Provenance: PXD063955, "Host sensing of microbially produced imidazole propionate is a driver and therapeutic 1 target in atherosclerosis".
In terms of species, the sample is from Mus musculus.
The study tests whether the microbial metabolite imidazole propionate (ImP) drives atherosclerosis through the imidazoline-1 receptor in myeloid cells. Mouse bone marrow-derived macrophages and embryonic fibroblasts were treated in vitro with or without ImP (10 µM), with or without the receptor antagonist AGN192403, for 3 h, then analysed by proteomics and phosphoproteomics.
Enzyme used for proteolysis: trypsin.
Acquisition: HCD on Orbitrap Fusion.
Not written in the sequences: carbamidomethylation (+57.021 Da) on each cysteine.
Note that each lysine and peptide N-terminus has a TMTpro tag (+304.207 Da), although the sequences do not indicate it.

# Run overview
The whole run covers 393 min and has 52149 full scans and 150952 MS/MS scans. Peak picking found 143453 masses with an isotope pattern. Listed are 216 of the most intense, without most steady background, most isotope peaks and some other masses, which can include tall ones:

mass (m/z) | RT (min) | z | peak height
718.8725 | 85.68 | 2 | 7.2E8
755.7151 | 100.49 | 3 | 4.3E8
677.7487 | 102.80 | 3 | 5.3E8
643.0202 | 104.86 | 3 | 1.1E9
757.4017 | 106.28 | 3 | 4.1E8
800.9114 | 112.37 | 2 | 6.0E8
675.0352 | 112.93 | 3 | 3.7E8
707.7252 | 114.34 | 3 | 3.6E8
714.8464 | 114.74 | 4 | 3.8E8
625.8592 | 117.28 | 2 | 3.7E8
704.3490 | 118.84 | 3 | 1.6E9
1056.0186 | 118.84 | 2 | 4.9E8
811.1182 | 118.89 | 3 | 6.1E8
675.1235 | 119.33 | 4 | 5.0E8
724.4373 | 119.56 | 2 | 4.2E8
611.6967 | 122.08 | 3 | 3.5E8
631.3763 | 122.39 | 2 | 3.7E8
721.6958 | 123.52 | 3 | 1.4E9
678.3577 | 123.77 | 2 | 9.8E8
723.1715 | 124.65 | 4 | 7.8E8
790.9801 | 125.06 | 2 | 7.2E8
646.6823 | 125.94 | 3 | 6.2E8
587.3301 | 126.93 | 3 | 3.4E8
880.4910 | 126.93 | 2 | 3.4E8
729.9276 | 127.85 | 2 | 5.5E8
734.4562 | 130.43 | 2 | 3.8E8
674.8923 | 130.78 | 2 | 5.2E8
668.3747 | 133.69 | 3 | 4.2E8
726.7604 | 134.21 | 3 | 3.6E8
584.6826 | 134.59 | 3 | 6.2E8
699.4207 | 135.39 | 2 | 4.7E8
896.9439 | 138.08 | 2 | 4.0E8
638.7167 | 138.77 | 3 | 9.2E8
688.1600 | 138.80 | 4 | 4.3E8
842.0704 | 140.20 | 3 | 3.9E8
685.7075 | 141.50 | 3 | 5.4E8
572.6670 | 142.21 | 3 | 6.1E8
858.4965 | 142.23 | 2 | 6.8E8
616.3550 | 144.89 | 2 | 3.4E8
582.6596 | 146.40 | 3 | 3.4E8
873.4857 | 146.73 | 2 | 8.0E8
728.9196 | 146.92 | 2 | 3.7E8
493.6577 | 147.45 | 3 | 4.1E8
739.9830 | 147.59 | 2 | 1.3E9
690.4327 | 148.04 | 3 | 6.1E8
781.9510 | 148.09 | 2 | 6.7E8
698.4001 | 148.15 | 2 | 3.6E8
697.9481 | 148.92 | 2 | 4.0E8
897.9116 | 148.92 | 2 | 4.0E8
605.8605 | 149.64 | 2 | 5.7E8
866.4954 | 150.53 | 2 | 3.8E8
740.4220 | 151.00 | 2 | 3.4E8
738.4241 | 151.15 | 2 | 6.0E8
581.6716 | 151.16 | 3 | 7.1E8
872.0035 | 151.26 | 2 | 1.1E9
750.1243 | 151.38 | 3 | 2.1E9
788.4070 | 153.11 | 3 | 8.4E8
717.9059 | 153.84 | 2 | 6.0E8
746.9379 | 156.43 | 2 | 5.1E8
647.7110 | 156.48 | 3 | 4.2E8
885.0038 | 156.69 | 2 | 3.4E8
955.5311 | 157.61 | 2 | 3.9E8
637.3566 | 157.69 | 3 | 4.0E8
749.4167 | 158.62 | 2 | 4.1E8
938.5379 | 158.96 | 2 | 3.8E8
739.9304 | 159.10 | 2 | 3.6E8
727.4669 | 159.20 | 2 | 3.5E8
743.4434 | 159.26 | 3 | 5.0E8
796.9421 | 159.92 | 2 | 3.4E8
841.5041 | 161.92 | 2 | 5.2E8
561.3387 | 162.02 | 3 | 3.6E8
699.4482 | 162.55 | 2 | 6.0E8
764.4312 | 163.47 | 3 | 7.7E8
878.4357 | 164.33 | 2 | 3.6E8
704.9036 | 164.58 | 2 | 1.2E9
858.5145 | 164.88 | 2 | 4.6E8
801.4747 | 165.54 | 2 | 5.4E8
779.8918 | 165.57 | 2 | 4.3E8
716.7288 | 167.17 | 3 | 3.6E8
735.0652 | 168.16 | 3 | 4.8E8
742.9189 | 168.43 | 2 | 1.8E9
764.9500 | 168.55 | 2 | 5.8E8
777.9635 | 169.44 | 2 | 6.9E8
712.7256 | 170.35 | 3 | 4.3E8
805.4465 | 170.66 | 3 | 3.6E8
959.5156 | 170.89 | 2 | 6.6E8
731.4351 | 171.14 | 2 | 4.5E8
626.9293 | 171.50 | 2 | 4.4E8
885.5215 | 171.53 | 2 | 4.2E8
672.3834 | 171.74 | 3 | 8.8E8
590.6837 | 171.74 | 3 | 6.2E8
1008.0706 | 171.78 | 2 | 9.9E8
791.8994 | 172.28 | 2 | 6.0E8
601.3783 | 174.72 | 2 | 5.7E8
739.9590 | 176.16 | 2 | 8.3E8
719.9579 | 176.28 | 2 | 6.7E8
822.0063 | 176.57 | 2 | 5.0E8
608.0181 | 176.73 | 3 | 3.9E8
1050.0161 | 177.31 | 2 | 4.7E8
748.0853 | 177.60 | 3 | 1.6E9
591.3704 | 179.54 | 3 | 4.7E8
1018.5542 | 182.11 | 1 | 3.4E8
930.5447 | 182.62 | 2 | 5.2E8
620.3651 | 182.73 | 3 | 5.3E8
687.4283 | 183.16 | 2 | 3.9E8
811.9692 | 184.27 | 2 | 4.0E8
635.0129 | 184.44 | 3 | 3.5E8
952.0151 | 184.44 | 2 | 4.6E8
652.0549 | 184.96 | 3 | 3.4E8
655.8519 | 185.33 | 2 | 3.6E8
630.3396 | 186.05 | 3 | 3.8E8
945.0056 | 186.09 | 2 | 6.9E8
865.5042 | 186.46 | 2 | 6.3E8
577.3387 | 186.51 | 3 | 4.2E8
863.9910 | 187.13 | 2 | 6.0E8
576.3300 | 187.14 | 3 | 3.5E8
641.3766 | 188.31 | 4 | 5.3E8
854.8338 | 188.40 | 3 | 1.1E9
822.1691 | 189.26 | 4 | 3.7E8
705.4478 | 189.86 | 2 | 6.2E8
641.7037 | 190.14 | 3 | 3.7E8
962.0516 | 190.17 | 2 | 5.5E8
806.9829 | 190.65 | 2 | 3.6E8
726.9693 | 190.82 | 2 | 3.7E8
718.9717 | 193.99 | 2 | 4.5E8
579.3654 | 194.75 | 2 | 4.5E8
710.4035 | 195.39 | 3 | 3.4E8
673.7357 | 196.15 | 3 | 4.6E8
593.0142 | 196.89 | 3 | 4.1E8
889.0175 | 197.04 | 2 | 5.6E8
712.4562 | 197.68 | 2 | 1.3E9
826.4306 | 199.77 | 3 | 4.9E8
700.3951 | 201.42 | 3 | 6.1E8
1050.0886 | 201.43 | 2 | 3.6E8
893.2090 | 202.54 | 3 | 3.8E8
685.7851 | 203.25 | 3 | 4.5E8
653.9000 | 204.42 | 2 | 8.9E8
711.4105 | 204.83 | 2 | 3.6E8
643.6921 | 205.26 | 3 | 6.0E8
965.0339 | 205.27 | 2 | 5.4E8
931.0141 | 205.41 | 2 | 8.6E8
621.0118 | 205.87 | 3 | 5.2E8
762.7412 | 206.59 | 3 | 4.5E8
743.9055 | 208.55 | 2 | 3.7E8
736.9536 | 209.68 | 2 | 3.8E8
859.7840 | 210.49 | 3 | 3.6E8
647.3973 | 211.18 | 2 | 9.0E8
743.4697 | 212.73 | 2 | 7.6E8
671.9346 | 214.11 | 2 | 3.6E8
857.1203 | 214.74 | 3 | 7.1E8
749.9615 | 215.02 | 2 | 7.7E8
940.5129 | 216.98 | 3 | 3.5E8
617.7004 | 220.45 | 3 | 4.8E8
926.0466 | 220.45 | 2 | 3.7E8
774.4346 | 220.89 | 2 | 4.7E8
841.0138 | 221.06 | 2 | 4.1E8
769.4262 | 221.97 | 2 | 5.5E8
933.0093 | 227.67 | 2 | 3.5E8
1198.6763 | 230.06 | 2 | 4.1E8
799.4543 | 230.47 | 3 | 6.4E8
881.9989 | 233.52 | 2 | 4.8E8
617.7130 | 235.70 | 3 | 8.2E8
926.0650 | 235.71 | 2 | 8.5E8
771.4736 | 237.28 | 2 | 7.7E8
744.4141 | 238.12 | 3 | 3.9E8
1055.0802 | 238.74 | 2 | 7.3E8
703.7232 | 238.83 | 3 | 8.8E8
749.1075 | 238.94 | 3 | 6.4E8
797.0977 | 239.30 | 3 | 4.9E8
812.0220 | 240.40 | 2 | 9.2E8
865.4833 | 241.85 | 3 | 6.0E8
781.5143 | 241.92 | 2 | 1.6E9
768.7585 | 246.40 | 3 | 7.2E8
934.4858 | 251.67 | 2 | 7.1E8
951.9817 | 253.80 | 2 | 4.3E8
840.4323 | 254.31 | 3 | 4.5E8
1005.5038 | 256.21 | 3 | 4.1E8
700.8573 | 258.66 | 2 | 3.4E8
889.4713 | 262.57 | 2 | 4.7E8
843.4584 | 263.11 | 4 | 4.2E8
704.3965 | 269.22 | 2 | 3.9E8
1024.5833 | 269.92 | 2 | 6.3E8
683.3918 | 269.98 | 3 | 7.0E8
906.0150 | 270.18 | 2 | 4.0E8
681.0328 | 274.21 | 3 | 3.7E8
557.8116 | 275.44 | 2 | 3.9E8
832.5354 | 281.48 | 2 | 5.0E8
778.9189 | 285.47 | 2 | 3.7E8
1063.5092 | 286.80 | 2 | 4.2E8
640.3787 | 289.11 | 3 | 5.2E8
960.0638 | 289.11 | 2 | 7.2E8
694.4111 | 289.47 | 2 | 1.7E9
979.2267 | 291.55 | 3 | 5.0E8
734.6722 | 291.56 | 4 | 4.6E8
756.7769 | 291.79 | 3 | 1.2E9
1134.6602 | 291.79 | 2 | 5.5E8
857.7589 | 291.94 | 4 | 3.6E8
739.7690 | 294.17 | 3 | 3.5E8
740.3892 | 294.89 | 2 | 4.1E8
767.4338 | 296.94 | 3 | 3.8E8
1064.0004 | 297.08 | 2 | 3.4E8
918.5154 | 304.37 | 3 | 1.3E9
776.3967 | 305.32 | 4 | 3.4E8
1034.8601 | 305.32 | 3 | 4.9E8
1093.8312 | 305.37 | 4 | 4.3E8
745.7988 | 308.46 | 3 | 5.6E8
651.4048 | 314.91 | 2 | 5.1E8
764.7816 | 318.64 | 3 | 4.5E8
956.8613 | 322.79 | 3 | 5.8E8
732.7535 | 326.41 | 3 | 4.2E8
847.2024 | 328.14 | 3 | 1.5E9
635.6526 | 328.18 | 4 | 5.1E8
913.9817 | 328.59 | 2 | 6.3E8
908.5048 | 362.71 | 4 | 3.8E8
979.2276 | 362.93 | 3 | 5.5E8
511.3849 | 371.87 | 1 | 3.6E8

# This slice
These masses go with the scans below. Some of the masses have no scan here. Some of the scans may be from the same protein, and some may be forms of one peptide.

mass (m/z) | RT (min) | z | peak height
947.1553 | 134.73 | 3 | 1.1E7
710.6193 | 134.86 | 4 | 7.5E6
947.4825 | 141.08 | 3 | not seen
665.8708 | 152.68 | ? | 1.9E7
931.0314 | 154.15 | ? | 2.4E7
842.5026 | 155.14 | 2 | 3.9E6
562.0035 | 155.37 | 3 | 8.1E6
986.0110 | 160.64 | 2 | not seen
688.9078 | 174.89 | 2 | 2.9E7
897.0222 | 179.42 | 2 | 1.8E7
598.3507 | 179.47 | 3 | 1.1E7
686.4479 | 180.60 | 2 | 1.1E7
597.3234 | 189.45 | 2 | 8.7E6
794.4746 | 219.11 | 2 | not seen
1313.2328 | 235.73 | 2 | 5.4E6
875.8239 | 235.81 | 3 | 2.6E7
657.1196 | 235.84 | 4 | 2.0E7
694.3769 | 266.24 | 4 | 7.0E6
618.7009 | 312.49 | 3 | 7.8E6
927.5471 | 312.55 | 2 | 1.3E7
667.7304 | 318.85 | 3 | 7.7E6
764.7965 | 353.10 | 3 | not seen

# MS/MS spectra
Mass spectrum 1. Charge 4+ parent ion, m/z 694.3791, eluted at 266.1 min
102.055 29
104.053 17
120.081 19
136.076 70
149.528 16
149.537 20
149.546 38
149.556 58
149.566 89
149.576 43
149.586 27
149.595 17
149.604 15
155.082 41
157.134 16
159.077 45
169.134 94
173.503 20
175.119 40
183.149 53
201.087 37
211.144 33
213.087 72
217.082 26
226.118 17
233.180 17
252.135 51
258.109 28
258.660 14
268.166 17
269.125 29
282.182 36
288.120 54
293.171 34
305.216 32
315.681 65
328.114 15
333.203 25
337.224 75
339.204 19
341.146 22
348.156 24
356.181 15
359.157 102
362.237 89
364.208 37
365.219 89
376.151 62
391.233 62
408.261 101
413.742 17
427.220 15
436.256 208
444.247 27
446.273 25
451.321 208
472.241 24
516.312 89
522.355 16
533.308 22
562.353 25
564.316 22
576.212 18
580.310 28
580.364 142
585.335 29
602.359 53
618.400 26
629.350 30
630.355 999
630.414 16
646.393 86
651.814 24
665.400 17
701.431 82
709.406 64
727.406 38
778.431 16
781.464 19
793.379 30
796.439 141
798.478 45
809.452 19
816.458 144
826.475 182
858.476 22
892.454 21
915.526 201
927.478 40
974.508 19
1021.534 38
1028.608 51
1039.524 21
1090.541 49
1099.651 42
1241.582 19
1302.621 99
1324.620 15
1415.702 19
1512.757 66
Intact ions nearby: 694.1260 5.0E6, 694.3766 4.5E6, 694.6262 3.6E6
Peak labels: 451.321 -> y1, 580.364 -> y2, 709.406 -> y3, 796.439 -> y4, 927.478 -> y5, 1090.541 -> y6, 1302.621 -> y8, 651.814 -> y8 2+, 1415.702 -> y9, 1512.757 -> y10, 974.508 -> y15 2+, 362.237 -> b1, 516.312 -> b3, 630.355 -> b4, 727.406 -> b5, 826.475 -> b6, 562.353 -> y2-H2O, 778.431 -> y4-H2O, 809.452 -> b6-NH3, 602.359 -> a4, 798.478 -> a6, 155.082 -> internal-PG, 183.149 -> internal-PL-CO, 211.144 -> internal-PL, 213.087 -> internal-PD, 217.082 -> internal-SE, 252.135 -> internal-PGP, 268.166 -> internal-GPL, 269.125 -> internal-PGN, 282.182 -> internal-PLA, 339.204 -> internal-GPLA, 365.219 -> internal-PGPL, 376.151 -> internal-PDY, 436.256 -> internal-PGPLA, 533.308 -> internal-PGPLAP, 102.055 -> E immonium, 104.053 -> M immonium, 136.076 -> Y immonium, 305.216 -> cleaved tag
What it could be:
1) GPGNPVPGPLAPLPDYMSEEK isolated at M+1 99%

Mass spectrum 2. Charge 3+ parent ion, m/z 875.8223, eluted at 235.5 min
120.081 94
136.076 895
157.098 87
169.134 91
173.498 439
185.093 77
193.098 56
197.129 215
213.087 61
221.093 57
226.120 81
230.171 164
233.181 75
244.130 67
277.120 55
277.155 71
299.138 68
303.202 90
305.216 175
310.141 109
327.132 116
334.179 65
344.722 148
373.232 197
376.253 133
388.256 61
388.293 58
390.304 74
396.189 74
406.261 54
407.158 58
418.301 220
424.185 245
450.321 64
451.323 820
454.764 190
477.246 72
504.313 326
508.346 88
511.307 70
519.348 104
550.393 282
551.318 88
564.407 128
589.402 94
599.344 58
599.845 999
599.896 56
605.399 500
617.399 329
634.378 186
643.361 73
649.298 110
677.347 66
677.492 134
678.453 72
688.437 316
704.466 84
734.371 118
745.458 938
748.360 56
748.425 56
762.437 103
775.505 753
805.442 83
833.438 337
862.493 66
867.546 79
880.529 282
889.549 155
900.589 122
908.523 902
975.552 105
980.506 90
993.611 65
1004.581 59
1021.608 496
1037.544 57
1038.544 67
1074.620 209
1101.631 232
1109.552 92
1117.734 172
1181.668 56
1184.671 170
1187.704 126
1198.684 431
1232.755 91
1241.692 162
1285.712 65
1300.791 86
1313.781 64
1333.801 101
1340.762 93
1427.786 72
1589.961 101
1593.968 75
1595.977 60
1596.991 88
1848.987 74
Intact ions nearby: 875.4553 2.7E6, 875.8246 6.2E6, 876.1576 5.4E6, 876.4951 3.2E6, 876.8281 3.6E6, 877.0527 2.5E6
Peak labels: 451.323 -> y1, 550.393 -> y2, 678.453 -> y3, 775.505 -> y4, 388.256 -> y4 2+, 889.549 -> y5, 1004.581 -> y6, 1101.631 -> y7, 551.318 -> y7 2+, 1198.684 -> y8, 599.845 -> y8 2+, 1285.712 -> y9, 643.361 -> y9 2+, 376.253 -> b1, 504.313 -> b2, 617.399 -> b3, 688.437 -> b4, 745.458 -> b5, 908.523 -> b6, 1021.608 -> b7, 1184.671 -> b8, 1241.692 -> b9, 1340.762 -> b10, 1427.786 -> b11, 589.402 -> a3, 880.529 -> a6, 993.611 -> a7, 157.098 -> internal-GV, 185.093 -> internal-SP, 193.098 -> internal-GY-CO, 213.087 -> internal-PD, 221.093 -> internal-GY, 226.120 -> internal-PQ, 244.130 -> internal-GVS, 277.155 -> internal-YL, 310.141 -> internal-PPD, 327.132 -> internal-PDN, 334.179 -> internal-GYL, 424.185 -> internal-PPDN, 649.298 -> internal-PPDNPQ, 136.076 -> Y immonium, 305.216 -> cleaved tag
What it could be:
1) AQIAGYLYGVSPPDNPQVK 99%
Likely co-fragmented peptide: EAGDGVFECEYYPVVPGK (3+), giving 508.346 -> y2, 605.399 -> y3, 677.347 -> b4, 704.466 -> y4, 734.371 -> b5, 833.438 -> b6, 900.589 -> y6, 980.506 -> b7, 1109.552 -> b8

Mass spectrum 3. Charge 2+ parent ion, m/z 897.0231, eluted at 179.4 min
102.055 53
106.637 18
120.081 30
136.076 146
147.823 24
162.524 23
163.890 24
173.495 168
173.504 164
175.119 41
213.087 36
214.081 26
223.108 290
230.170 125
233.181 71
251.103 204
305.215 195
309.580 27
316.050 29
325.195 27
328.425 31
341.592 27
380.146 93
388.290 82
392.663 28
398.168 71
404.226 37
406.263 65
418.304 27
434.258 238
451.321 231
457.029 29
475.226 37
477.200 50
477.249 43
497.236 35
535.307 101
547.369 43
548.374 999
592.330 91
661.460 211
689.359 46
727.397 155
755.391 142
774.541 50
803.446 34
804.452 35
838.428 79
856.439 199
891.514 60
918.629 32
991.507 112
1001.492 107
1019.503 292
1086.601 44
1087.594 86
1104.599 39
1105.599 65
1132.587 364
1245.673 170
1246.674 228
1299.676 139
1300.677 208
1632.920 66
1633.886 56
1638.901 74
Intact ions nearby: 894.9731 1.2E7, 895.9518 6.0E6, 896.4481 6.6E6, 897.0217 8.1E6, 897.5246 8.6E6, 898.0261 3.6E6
Peak labels: 451.321 -> y1, 548.374 -> y2, 661.460 -> y3, 774.541 -> y4, 434.258 -> b1, 535.307 -> b2, 592.330 -> b3, 755.391 -> b4, 856.439 -> b5, 1019.503 -> b6, 1132.587 -> b7, 1245.673 -> b8, 838.428 -> b5-H2O, 1001.492 -> b6-H2O, 406.263 -> a1, 727.397 -> a4, 991.507 -> a6, 1104.599 -> a7, 102.055 -> E immonium, 136.076 -> Y immonium, 305.215 -> cleaved tag, 1246.674 -> b8 M+1
What it could be:
1) ETGYTYILPK 99%

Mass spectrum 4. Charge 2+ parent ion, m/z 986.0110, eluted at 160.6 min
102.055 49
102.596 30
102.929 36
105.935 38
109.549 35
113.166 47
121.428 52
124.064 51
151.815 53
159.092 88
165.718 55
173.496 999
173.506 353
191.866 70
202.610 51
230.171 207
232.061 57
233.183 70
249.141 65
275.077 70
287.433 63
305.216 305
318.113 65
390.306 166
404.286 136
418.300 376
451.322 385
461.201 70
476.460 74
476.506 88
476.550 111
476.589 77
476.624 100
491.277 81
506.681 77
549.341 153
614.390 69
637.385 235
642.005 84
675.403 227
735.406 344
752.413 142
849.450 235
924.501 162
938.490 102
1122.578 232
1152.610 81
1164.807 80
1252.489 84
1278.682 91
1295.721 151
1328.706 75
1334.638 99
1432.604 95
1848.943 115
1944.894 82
Peak labels: 451.322 -> y1, 637.385 -> y3, 752.413 -> y4, 938.490 -> y5, 1122.578 -> y7, 418.300 -> b1, 549.341 -> b2, 735.406 -> b4, 849.450 -> b5, 1334.638 -> b9, 390.306 -> a1, 318.113 -> internal-MAD, 102.055 -> E immonium, 159.092 -> W immonium, 305.216 -> cleaved tag
What it could be:
1) IMADNPSWDGEK 99%

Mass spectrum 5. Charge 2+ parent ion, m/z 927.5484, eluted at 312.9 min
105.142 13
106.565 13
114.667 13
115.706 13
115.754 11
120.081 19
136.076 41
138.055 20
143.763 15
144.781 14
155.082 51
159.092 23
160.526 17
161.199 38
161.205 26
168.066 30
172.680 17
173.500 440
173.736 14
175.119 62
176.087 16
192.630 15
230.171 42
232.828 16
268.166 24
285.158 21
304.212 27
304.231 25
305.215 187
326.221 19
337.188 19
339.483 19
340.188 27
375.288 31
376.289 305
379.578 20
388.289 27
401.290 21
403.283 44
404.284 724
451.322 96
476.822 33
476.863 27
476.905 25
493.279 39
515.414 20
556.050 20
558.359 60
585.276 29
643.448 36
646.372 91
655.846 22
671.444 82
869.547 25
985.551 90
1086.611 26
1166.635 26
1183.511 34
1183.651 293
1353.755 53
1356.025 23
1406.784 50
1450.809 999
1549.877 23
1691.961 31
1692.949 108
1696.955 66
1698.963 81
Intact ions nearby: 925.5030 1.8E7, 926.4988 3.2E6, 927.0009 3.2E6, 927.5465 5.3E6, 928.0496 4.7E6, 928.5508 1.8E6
Peak labels: 175.119 -> y1, 401.290 -> y3, 646.372 -> y5, 985.551 -> y8, 493.279 -> y8 2+, 1086.611 -> y9, 1183.651 -> y10, 1353.755 -> y12, 1450.809 -> y13, 404.284 -> b1, 558.359 -> b3, 671.444 -> b4, 869.547 -> b6, 1166.635 -> y10-NH3, 1549.877 -> b12-NH3, 376.289 -> a1, 643.448 -> a4, 155.082 -> internal-PG, 268.166 -> internal-PGL, 340.188 -> internal-PIE, 305.215 -> cleaved tag
What it could be:
1) VPGLPTPIENMILR 99%

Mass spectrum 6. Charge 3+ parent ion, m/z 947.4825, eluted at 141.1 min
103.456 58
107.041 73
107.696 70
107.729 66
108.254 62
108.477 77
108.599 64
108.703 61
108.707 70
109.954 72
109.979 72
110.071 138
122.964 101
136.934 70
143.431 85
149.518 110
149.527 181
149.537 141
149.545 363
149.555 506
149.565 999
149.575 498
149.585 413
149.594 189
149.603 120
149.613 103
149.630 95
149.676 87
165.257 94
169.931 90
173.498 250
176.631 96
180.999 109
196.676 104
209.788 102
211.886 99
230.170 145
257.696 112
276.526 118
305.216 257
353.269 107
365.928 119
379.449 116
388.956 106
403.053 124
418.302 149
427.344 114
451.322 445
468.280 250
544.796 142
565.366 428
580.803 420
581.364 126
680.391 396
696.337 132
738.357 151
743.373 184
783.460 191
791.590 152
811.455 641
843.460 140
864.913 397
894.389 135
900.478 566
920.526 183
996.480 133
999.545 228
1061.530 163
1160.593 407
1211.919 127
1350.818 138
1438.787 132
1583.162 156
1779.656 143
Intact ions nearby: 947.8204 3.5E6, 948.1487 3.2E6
Peak labels: 451.322 -> y1, 565.366 -> y2, 680.391 -> y3, 843.460 -> y4, 900.478 -> y5, 999.545 -> y6, 468.280 -> b1, 581.364 -> b2, 811.455 -> b4, 1160.593 -> b7, 580.803 -> b7 2+, 743.373 -> b10 2+, 864.913 -> b12 2+, 783.460 -> a4, 110.071 -> H immonium, 305.216 -> cleaved tag
What it could be:
1) YLTEHPDPNNENIVGYN[+0.9840]NK 98%

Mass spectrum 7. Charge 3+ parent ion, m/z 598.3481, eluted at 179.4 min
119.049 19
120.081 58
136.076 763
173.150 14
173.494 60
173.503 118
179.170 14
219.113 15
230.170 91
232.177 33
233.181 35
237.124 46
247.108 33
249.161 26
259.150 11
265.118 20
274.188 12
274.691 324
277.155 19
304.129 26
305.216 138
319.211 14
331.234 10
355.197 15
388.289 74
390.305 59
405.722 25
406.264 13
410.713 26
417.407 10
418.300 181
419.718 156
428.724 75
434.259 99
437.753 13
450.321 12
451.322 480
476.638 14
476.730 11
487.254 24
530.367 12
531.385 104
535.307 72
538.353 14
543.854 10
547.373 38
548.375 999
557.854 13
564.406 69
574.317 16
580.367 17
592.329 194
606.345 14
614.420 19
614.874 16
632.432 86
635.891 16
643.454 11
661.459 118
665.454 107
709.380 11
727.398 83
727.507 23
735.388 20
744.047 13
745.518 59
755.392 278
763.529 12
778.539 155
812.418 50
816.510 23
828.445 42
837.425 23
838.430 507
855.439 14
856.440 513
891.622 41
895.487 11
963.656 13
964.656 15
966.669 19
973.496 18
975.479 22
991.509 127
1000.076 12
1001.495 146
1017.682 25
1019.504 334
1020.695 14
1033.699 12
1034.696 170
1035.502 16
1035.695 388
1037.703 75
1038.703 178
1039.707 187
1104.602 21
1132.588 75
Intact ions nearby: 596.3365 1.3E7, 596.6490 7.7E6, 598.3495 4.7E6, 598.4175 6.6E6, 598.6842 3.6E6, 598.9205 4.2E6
The same neutral mass as scan 3, at another charge and at about the same time. The peaks in common include scan 3's b3, b4, b5, b6, b7, y1, y2 and y3.
Peak labels: 451.322 -> y1, 548.375 -> y2, 274.691 -> y2 2+, 661.459 -> y3, 331.234 -> y3 2+, 434.259 -> b1, 535.307 -> b2, 592.329 -> b3, 755.392 -> b4, 856.440 -> b5, 1019.504 -> b6, 1132.588 -> b7, 530.367 -> y2-H2O, 574.317 -> b3-H2O, 838.430 -> b5-H2O, 1001.495 -> b6-H2O, 406.264 -> a1, 727.398 -> a4, 828.445 -> a5, 991.509 -> a6, 237.124 -> internal-YT-CO, 247.108 -> internal-YT-H2O, 249.161 -> internal-YI-CO, 265.118 -> internal-YT, 277.155 -> internal-YI, 136.076 -> Y immonium, 305.216 -> cleaved tag
What it could be:
1) ETGYTYILPK 99%

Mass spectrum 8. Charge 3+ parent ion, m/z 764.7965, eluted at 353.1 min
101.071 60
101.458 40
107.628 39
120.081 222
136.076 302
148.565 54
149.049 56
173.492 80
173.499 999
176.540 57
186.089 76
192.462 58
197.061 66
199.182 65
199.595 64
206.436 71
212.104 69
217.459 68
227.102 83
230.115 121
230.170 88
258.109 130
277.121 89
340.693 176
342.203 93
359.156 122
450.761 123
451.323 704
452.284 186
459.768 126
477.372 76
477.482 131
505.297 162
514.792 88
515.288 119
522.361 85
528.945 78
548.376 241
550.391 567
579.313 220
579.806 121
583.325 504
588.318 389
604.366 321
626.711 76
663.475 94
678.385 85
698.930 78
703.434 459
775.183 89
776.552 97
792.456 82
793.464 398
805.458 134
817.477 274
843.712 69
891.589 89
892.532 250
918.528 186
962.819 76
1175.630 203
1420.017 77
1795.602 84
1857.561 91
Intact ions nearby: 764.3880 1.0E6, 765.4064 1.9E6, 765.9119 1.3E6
Peak labels: 451.323 -> y1, 550.391 -> y2, 663.475 -> y3, 891.589 -> y5, 505.297 -> b2, 604.366 -> b3, 703.434 -> b4, 817.477 -> b5, 918.528 -> b6, 1175.630 -> b8, 342.203 -> internal-LLD, 359.156 -> internal-TQE, 101.071 -> Q immonium
What it could be:
1) EAVVNTQELLDLLVK 99%

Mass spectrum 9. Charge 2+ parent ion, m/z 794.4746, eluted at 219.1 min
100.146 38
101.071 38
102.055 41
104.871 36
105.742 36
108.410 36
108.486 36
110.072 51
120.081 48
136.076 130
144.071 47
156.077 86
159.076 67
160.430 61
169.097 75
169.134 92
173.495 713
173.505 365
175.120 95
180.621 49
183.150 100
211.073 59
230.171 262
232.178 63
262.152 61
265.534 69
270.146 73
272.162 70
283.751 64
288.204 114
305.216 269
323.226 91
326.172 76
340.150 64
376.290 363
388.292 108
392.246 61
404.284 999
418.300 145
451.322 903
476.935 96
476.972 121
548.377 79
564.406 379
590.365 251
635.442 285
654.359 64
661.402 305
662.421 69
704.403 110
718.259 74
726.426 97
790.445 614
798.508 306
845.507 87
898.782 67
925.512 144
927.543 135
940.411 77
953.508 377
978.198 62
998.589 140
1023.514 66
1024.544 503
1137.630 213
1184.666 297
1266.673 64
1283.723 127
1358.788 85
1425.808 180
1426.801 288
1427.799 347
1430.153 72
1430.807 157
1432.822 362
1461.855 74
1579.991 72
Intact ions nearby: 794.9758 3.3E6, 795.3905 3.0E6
Peak labels: 451.322 -> y1, 564.406 -> y2, 635.442 -> y3, 798.508 -> y4, 927.543 -> y5, 998.589 -> y6, 1184.666 -> y7, 404.284 -> b1, 590.365 -> b2, 661.402 -> b3, 790.445 -> b4, 953.508 -> b5, 1024.544 -> b6, 1137.630 -> b7, 376.290 -> a1, 925.512 -> a5, 102.055 -> E immonium, 136.076 -> Y immonium, 305.216 -> cleaved tag
What it could be:
1) VWAEYALK 99%

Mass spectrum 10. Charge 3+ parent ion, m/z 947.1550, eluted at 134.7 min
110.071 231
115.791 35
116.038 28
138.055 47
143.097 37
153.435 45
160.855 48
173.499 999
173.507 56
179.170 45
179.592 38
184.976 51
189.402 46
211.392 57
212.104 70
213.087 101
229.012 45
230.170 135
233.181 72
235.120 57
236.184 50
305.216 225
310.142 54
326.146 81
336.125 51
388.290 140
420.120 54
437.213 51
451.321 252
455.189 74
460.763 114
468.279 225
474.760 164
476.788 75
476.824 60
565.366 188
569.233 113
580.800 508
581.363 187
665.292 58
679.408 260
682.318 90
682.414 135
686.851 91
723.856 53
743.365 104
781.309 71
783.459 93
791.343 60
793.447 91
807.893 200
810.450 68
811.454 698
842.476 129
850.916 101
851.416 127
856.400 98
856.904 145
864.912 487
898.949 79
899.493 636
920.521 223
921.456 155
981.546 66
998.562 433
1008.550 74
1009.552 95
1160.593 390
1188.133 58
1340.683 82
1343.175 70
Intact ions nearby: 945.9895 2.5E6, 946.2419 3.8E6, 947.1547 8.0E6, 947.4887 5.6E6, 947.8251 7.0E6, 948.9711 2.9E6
Relative to scan 6, this peptide measures about 0.98 Da lighter. Shared peaks include scan 6's b2, b4, b7, b7 2+, b10 2+, b12 2+, y1 and y2. Moved by the same mass: scan 6's y3 to 679.408, y4 to 842.476, y5 to 899.493, y6 to 998.562.
Peak labels: 451.321 -> y1, 565.366 -> y2, 679.408 -> y3, 842.476 -> y4, 899.493 -> y5, 998.562 -> y6, 468.279 -> b1, 581.363 -> b2, 682.414 -> b3, 811.454 -> b4, 474.760 -> b5 2+, 1160.593 -> b7, 580.800 -> b7 2+, 743.365 -> b10 2+, 807.893 -> b11 2+, 864.912 -> b12 2+, 921.456 -> b13 2+, 793.447 -> b4-H2O, 856.400 -> b12-NH3 2+, 783.459 -> a4, 212.104 -> internal-PN, 213.087 -> internal-PD, 235.120 -> internal-HP, 310.142 -> internal-PDP, 326.146 -> internal-PNN, 455.189 -> internal-PNNE, 569.233 -> internal-PNNEN, 682.318 -> internal-PNNENI, 110.071 -> H immonium, 305.216 -> cleaved tag, 856.904 -> b12-NH3 2+ M+1
What it could be:
1) YLTEHPDPNNENIVGYNNK 99%

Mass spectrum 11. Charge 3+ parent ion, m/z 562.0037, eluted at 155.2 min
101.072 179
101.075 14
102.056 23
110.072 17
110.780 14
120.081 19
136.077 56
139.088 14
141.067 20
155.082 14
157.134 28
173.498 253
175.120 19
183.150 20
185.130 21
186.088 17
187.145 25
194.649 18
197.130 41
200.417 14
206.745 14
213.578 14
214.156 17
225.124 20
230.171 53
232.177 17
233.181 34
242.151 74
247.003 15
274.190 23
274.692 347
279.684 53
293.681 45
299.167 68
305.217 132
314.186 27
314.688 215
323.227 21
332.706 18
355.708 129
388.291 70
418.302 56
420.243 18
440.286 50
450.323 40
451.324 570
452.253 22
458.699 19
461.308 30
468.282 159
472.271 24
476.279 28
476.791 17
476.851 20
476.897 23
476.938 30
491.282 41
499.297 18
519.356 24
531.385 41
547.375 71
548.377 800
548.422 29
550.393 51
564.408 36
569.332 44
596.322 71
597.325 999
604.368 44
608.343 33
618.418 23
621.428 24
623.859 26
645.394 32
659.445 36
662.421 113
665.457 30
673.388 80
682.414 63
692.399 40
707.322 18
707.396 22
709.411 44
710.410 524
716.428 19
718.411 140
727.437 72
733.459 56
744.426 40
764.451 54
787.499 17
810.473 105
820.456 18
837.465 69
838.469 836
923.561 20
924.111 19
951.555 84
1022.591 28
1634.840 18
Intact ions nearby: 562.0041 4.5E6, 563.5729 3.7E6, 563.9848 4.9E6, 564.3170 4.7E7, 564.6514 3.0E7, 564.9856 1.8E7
Peak labels: 451.324 -> y1, 548.377 -> y2, 274.692 -> y2 2+, 662.421 -> y3, 733.459 -> y4, 468.282 -> b1, 597.325 -> b2, 710.410 -> b3, 838.469 -> b4, 951.555 -> b5, 1022.591 -> b6, 645.394 -> y3-NH3, 716.428 -> y4-NH3, 692.399 -> b3-H2O, 820.456 -> b4-H2O, 440.286 -> a1, 569.332 -> a2, 682.414 -> a3, 810.473 -> a4, 923.561 -> a5, 157.134 -> internal-LA-CO, 185.130 -> internal-LA, 186.088 -> internal-AN, 214.156 -> internal-LQ-CO, 242.151 -> internal-LQ, 101.072 -> Q immonium, 102.056 -> E immonium, 136.077 -> Y immonium, 305.217 -> cleaved tag
What it could be:
1) YELQLANPK 99%

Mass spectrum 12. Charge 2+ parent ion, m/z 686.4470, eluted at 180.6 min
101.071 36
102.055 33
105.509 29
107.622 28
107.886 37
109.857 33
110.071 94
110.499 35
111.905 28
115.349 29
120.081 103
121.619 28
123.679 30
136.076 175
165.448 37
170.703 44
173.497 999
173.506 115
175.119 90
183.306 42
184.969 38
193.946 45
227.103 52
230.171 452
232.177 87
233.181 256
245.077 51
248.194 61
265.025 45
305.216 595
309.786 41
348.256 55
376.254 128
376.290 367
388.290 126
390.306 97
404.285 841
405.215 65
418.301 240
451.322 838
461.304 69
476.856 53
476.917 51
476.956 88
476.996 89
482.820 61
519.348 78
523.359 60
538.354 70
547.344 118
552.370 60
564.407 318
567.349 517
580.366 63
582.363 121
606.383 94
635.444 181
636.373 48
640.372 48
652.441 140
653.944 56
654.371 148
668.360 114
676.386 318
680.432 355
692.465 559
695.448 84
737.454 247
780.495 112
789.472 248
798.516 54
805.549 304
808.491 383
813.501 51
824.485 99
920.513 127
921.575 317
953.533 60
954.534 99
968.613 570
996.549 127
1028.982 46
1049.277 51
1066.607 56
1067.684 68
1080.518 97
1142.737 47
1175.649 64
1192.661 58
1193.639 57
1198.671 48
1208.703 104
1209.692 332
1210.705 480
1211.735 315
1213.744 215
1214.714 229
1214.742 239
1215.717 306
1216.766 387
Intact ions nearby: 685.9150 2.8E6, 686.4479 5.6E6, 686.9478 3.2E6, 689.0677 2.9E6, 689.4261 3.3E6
Peak labels: 451.322 -> y1, 564.407 -> y2, 635.444 -> y3, 692.465 -> y4, 805.549 -> y5, 968.613 -> y6, 404.285 -> b1, 567.349 -> b2, 680.432 -> b3, 737.454 -> b4, 808.491 -> b5, 921.575 -> b6, 376.290 -> a1, 652.441 -> a3, 780.495 -> a5, 405.215 -> internal-YLGA, 136.076 -> Y immonium, 305.216 -> cleaved tag
What it could be:
1) VYLGALK 99%

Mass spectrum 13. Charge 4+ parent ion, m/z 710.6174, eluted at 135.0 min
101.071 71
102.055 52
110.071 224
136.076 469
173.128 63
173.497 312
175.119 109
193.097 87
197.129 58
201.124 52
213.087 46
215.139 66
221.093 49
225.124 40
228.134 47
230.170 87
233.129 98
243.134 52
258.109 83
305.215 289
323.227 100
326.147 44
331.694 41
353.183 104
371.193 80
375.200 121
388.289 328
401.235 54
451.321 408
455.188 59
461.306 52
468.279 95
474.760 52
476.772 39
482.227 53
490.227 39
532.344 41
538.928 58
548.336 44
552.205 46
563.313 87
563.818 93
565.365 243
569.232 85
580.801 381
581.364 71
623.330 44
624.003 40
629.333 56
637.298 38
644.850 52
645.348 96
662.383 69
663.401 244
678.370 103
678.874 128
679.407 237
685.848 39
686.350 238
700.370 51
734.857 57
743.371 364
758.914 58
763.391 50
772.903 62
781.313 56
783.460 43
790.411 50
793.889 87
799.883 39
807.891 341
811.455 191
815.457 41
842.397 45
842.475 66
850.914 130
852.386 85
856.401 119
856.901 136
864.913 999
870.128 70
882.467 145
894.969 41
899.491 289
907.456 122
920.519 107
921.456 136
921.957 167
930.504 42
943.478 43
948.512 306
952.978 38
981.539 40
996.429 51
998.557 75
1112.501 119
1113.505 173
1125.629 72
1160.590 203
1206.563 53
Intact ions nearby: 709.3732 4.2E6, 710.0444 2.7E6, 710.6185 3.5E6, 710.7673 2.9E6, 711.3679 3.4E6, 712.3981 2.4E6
Same neutral mass as scan 10, at another charge and at about the same time. Recurring here: that scan's b12 2+, b13 2+, y1, y2, y3, y4, y5 and y6.
Peak labels: 451.321 -> y1, 565.365 -> y2, 679.407 -> y3, 842.475 -> y4, 899.491 -> y5, 998.557 -> y6, 468.279 -> b1, 581.364 -> b2, 811.455 -> b4, 948.512 -> b5, 474.760 -> b5 2+, 1160.590 -> b7, 580.801 -> b7 2+, 629.333 -> b8 2+, 686.350 -> b9 2+, 743.371 -> b10 2+, 807.891 -> b11 2+, 864.913 -> b12 2+, 921.456 -> b13 2+, 548.336 -> y2-NH3, 662.383 -> y3-NH3, 331.694 -> y3-NH3 2+, 882.467 -> y5-NH3, 981.539 -> y6-NH3, 930.504 -> b5-H2O, 734.857 -> b10-NH3 2+, 856.401 -> b12-NH3 2+, 783.460 -> a4, 920.519 -> a5, 193.097 -> internal-GY-CO, 197.129 -> internal-LT-H2O, 213.087 -> internal-PD, 215.139 -> internal-LT, 221.093 -> internal-GY, 228.134 -> internal-NI, 326.147 -> internal-PNN, 455.188 -> internal-PNNE, 569.232 -> internal-PNNEN, 102.055 -> E immonium, 110.071 -> H immonium, 136.076 -> Y immonium, 305.215 -> cleaved tag, 856.901 -> b12-NH3 2+ M+1, 921.957 -> b13 2+ M+1
What it could be:
1) YLTEHPDPNNENIVGYNNK 99%

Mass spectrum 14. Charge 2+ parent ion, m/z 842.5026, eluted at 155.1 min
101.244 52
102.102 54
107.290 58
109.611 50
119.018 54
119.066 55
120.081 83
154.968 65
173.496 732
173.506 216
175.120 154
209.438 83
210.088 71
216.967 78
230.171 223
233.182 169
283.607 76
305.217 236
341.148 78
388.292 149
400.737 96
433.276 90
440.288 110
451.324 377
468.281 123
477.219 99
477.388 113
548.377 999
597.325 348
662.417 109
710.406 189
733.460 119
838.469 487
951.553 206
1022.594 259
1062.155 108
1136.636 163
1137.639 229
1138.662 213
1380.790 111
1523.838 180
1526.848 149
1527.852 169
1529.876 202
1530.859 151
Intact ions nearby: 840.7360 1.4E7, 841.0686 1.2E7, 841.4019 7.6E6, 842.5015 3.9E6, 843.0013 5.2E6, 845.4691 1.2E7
Same neutral mass as scan 11, in a different charge state and at about the same time. Shared peaks include that scan's b3, b4, b5, b6, y1, y2, y3 and y4.
Peak labels: 451.324 -> y1, 548.377 -> y2, 662.417 -> y3, 733.460 -> y4, 468.281 -> b1, 597.325 -> b2, 710.406 -> b3, 838.469 -> b4, 951.553 -> b5, 1022.594 -> b6, 1136.636 -> b7, 440.288 -> a1, 305.217 -> cleaved tag, 1137.639 -> b7 M+1
What it could be:
1) YELQLANPK 99%

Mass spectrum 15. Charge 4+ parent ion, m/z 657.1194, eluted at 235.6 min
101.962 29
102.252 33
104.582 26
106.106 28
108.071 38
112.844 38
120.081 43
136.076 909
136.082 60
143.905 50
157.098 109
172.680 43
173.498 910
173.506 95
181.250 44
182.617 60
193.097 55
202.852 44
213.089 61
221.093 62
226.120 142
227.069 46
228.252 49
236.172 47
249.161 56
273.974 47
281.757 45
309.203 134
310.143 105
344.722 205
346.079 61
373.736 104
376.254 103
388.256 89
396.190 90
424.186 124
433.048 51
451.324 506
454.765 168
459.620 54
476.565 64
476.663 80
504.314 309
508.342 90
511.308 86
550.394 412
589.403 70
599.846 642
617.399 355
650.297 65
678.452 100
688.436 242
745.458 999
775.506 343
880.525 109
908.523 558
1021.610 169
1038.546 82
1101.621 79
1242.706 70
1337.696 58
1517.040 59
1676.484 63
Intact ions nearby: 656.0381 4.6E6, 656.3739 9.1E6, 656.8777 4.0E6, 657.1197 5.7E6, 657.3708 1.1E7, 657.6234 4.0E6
The same neutral mass as scan 2, at another charge and at about the same time. Shared peaks include that scan's b7, y1, y2, y3, y4, y4 2+, y7 and y8 2+.
Peak labels: 451.324 -> y1, 550.394 -> y2, 678.452 -> y3, 775.506 -> y4, 388.256 -> y4 2+, 1101.621 -> y7, 599.846 -> y8 2+, 376.254 -> b1, 504.314 -> b2, 617.399 -> b3, 688.436 -> b4, 745.458 -> b5, 908.523 -> b6, 1021.610 -> b7, 589.403 -> a3, 880.525 -> a6, 157.098 -> internal-GV, 193.097 -> internal-GY-CO, 213.089 -> internal-PD, 221.093 -> internal-GY, 226.120 -> internal-PQ, 310.143 -> internal-PPD, 424.186 -> internal-PPDN, 136.076 -> Y immonium
What it could be:
1) AQIAGYLYGVSPPDNPQVK 99%

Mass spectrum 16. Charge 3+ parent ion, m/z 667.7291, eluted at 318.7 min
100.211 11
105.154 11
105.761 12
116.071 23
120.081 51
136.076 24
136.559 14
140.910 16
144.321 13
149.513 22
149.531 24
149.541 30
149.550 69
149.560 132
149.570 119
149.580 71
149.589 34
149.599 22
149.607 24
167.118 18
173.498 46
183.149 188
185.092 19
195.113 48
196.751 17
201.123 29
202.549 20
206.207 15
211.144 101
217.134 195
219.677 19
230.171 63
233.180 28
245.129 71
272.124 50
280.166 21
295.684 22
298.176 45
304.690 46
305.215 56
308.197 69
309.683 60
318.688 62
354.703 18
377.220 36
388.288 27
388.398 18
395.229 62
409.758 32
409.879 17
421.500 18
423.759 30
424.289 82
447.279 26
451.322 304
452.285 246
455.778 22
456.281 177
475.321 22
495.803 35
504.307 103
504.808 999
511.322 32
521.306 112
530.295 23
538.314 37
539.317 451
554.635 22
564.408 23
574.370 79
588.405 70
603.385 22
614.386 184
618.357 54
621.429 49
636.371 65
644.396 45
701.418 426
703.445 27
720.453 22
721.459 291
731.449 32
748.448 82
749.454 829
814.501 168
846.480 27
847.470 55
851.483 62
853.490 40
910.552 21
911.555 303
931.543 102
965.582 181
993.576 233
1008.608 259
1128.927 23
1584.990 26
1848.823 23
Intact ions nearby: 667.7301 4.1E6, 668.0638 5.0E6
Peak labels: 451.322 -> y1, 614.386 -> y2, 701.418 -> y3, 814.501 -> y4, 911.555 -> y5, 456.281 -> y5 2+, 1008.608 -> y6, 504.808 -> y6 2+, 452.285 -> b1, 539.317 -> b2, 636.371 -> b3, 749.454 -> b4, 993.576 -> b6, 447.279 -> y5-H2O 2+, 495.803 -> y6-H2O 2+, 521.306 -> b2-H2O, 618.357 -> b3-H2O, 731.449 -> b4-H2O, 424.289 -> a1, 511.322 -> a2, 721.459 -> a4, 965.582 -> a6, 167.118 -> internal-PP-CO, 183.149 -> internal-PI-CO, 185.092 -> internal-SP, 195.113 -> internal-PP, 201.123 -> internal-LS, 211.144 -> internal-PI, 217.134 -> internal-PF-CO, 245.129 -> internal-PF, 280.166 -> internal-SPI-H2O, 298.176 -> internal-SPI, 308.197 -> internal-PIP, 395.229 -> internal-SPIP, 120.081 -> F immonium, 136.076 -> Y immonium, 305.215 -> cleaved tag
What it could be:
1) FSPIPFPPLSYK 99%

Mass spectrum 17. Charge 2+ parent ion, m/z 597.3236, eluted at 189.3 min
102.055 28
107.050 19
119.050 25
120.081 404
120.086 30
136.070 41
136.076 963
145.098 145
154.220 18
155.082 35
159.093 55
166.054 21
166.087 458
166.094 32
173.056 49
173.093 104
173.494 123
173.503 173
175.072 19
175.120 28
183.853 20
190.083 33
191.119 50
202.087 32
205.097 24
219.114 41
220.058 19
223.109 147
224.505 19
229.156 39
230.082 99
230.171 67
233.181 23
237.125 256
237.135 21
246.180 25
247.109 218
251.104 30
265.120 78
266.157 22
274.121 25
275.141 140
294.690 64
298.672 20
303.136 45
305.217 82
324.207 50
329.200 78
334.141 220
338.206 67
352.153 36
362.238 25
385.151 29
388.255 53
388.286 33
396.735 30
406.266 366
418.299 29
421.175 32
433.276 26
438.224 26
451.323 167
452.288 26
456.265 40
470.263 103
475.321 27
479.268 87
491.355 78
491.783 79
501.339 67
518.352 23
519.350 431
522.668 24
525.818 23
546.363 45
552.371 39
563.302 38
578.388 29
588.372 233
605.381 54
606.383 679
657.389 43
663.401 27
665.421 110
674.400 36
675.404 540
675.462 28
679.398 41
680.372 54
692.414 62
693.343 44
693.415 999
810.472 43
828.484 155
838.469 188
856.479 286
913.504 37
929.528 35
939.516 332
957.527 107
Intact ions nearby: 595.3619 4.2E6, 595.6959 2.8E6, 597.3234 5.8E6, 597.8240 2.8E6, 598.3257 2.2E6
Peak labels: 166.087 -> y1, 237.125 -> y2, 406.266 -> b1, 519.350 -> b2, 606.383 -> b3, 693.415 -> b4, 856.479 -> b5, 957.527 -> b6, 219.114 -> y2-H2O, 501.339 -> b2-H2O, 588.372 -> b3-H2O, 675.404 -> b4-H2O, 838.469 -> b5-H2O, 939.516 -> b6-H2O, 491.355 -> a2, 578.388 -> a3, 665.421 -> a4, 828.484 -> a5, 929.528 -> a6, 145.098 -> internal-TA-CO, 155.082 -> internal-TA-H2O, 173.093 -> internal-TA, 175.072 -> internal-SS, 223.109 -> internal-SY-CO, 247.109 -> internal-YT-H2O, 251.104 -> internal-SY, 265.120 -> internal-YT, 334.141 -> internal-SYT-H2O, 352.153 -> internal-SYT, 120.081 -> F immonium, 136.076 -> Y immonium, 305.217 -> cleaved tag
What it could be:
1) TISSYTAF 99%

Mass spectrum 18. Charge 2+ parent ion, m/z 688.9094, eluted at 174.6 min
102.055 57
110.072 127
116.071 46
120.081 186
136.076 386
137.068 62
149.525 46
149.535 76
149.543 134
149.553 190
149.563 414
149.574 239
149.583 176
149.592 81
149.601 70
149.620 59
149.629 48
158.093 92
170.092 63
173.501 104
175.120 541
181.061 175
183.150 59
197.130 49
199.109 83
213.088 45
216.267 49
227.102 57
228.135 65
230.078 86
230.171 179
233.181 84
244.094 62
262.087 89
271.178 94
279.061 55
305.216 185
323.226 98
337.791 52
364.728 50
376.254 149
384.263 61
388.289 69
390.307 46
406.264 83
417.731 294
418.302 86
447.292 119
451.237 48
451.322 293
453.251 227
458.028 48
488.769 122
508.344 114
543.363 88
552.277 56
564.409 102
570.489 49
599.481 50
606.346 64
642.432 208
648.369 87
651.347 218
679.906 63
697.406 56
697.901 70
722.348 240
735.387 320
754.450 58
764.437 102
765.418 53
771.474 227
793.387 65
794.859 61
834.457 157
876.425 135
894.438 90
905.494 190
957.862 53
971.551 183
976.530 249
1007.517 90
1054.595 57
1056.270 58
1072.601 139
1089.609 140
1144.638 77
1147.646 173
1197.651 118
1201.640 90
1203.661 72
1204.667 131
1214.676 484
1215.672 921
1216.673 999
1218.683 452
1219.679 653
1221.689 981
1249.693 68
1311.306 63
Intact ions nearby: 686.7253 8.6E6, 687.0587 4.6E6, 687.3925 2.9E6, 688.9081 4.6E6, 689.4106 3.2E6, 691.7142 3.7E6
Peak labels: 175.120 -> y1, 543.363 -> y5, 642.432 -> y6, 771.474 -> y7, 971.551 -> y9, 406.264 -> b1, 606.346 -> b3, 735.387 -> b4, 834.457 -> b5, 905.494 -> b6, 976.530 -> b7, 1089.609 -> b8, 158.093 -> y1-NH3, 271.178 -> y2-NH3, 384.263 -> y3-NH3, 754.450 -> y7-NH3, 679.906 -> precursor-H2O 2+, 102.055 -> E immonium, 305.216 -> cleaved tag
What it could be:
1) TAEEVAALIR 99%

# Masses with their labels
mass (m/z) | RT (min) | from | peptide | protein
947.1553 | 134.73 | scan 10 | YLTEHPDPNNENIVGYNNK | Prpf8
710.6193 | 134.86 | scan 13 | YLTEHPDPNNENIVGYNNK | Prpf8
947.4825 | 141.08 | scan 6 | YLTEHPDPNNENIVGYN[+0.9840]NK | Prpf8
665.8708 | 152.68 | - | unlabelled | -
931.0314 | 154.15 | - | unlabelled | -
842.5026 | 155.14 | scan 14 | YELQLANPK | Prpf8
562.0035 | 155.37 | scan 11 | YELQLANPK | Prpf8
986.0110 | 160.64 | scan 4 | IMADNPSWDGEK | Prpf8
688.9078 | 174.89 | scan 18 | TAEEVAALIR | Prpf8
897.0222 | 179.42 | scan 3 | ETGYTYILPK | Prpf8
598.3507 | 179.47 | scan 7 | ETGYTYILPK | Prpf8
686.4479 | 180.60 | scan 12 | VYLGALK | Prpf8 (or a close relative)
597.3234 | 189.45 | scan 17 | TISSYTAF | Prpf8
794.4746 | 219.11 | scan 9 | VWAEYALK | Prpf8
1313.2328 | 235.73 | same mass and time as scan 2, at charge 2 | AQIAGYLYGVSPPDNPQVK | Prpf8
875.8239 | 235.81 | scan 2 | AQIAGYLYGVSPPDNPQVK | Prpf8
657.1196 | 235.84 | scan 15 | AQIAGYLYGVSPPDNPQVK | Prpf8
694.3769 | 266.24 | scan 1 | GPGNPVPGPLAPLPDYMSEEK isolated at M+1 | Prpf8
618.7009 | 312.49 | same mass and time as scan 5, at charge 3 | VPGLPTPIENMILR | Prpf8
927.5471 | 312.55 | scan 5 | VPGLPTPIENMILR | Prpf8
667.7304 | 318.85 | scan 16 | FSPIPFPPLSYK | Prpf8
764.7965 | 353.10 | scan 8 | EAVVNTQELLDLLVK | Prpf8

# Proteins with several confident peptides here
- Scans 1, 2, 3, 4, 5, 6, 7, 8, 9, 10, 11, 12, 13, 14, 15, 16, 17 and 18: 13 peptides of Pre-mRNA-processing-splicing factor 8 (Prpf8, Q99PV0). These scans cover residues 9-29, 87-93, 728-741, 822-833, 1113-1131, 1276-1290, 1385-1392, 1841-1850, 1926-1933, 2099-2108, 2122-2140, 2199-2210 and 2294-2302 of its 2335 residues. 1 of the peptides could also come from a close relative.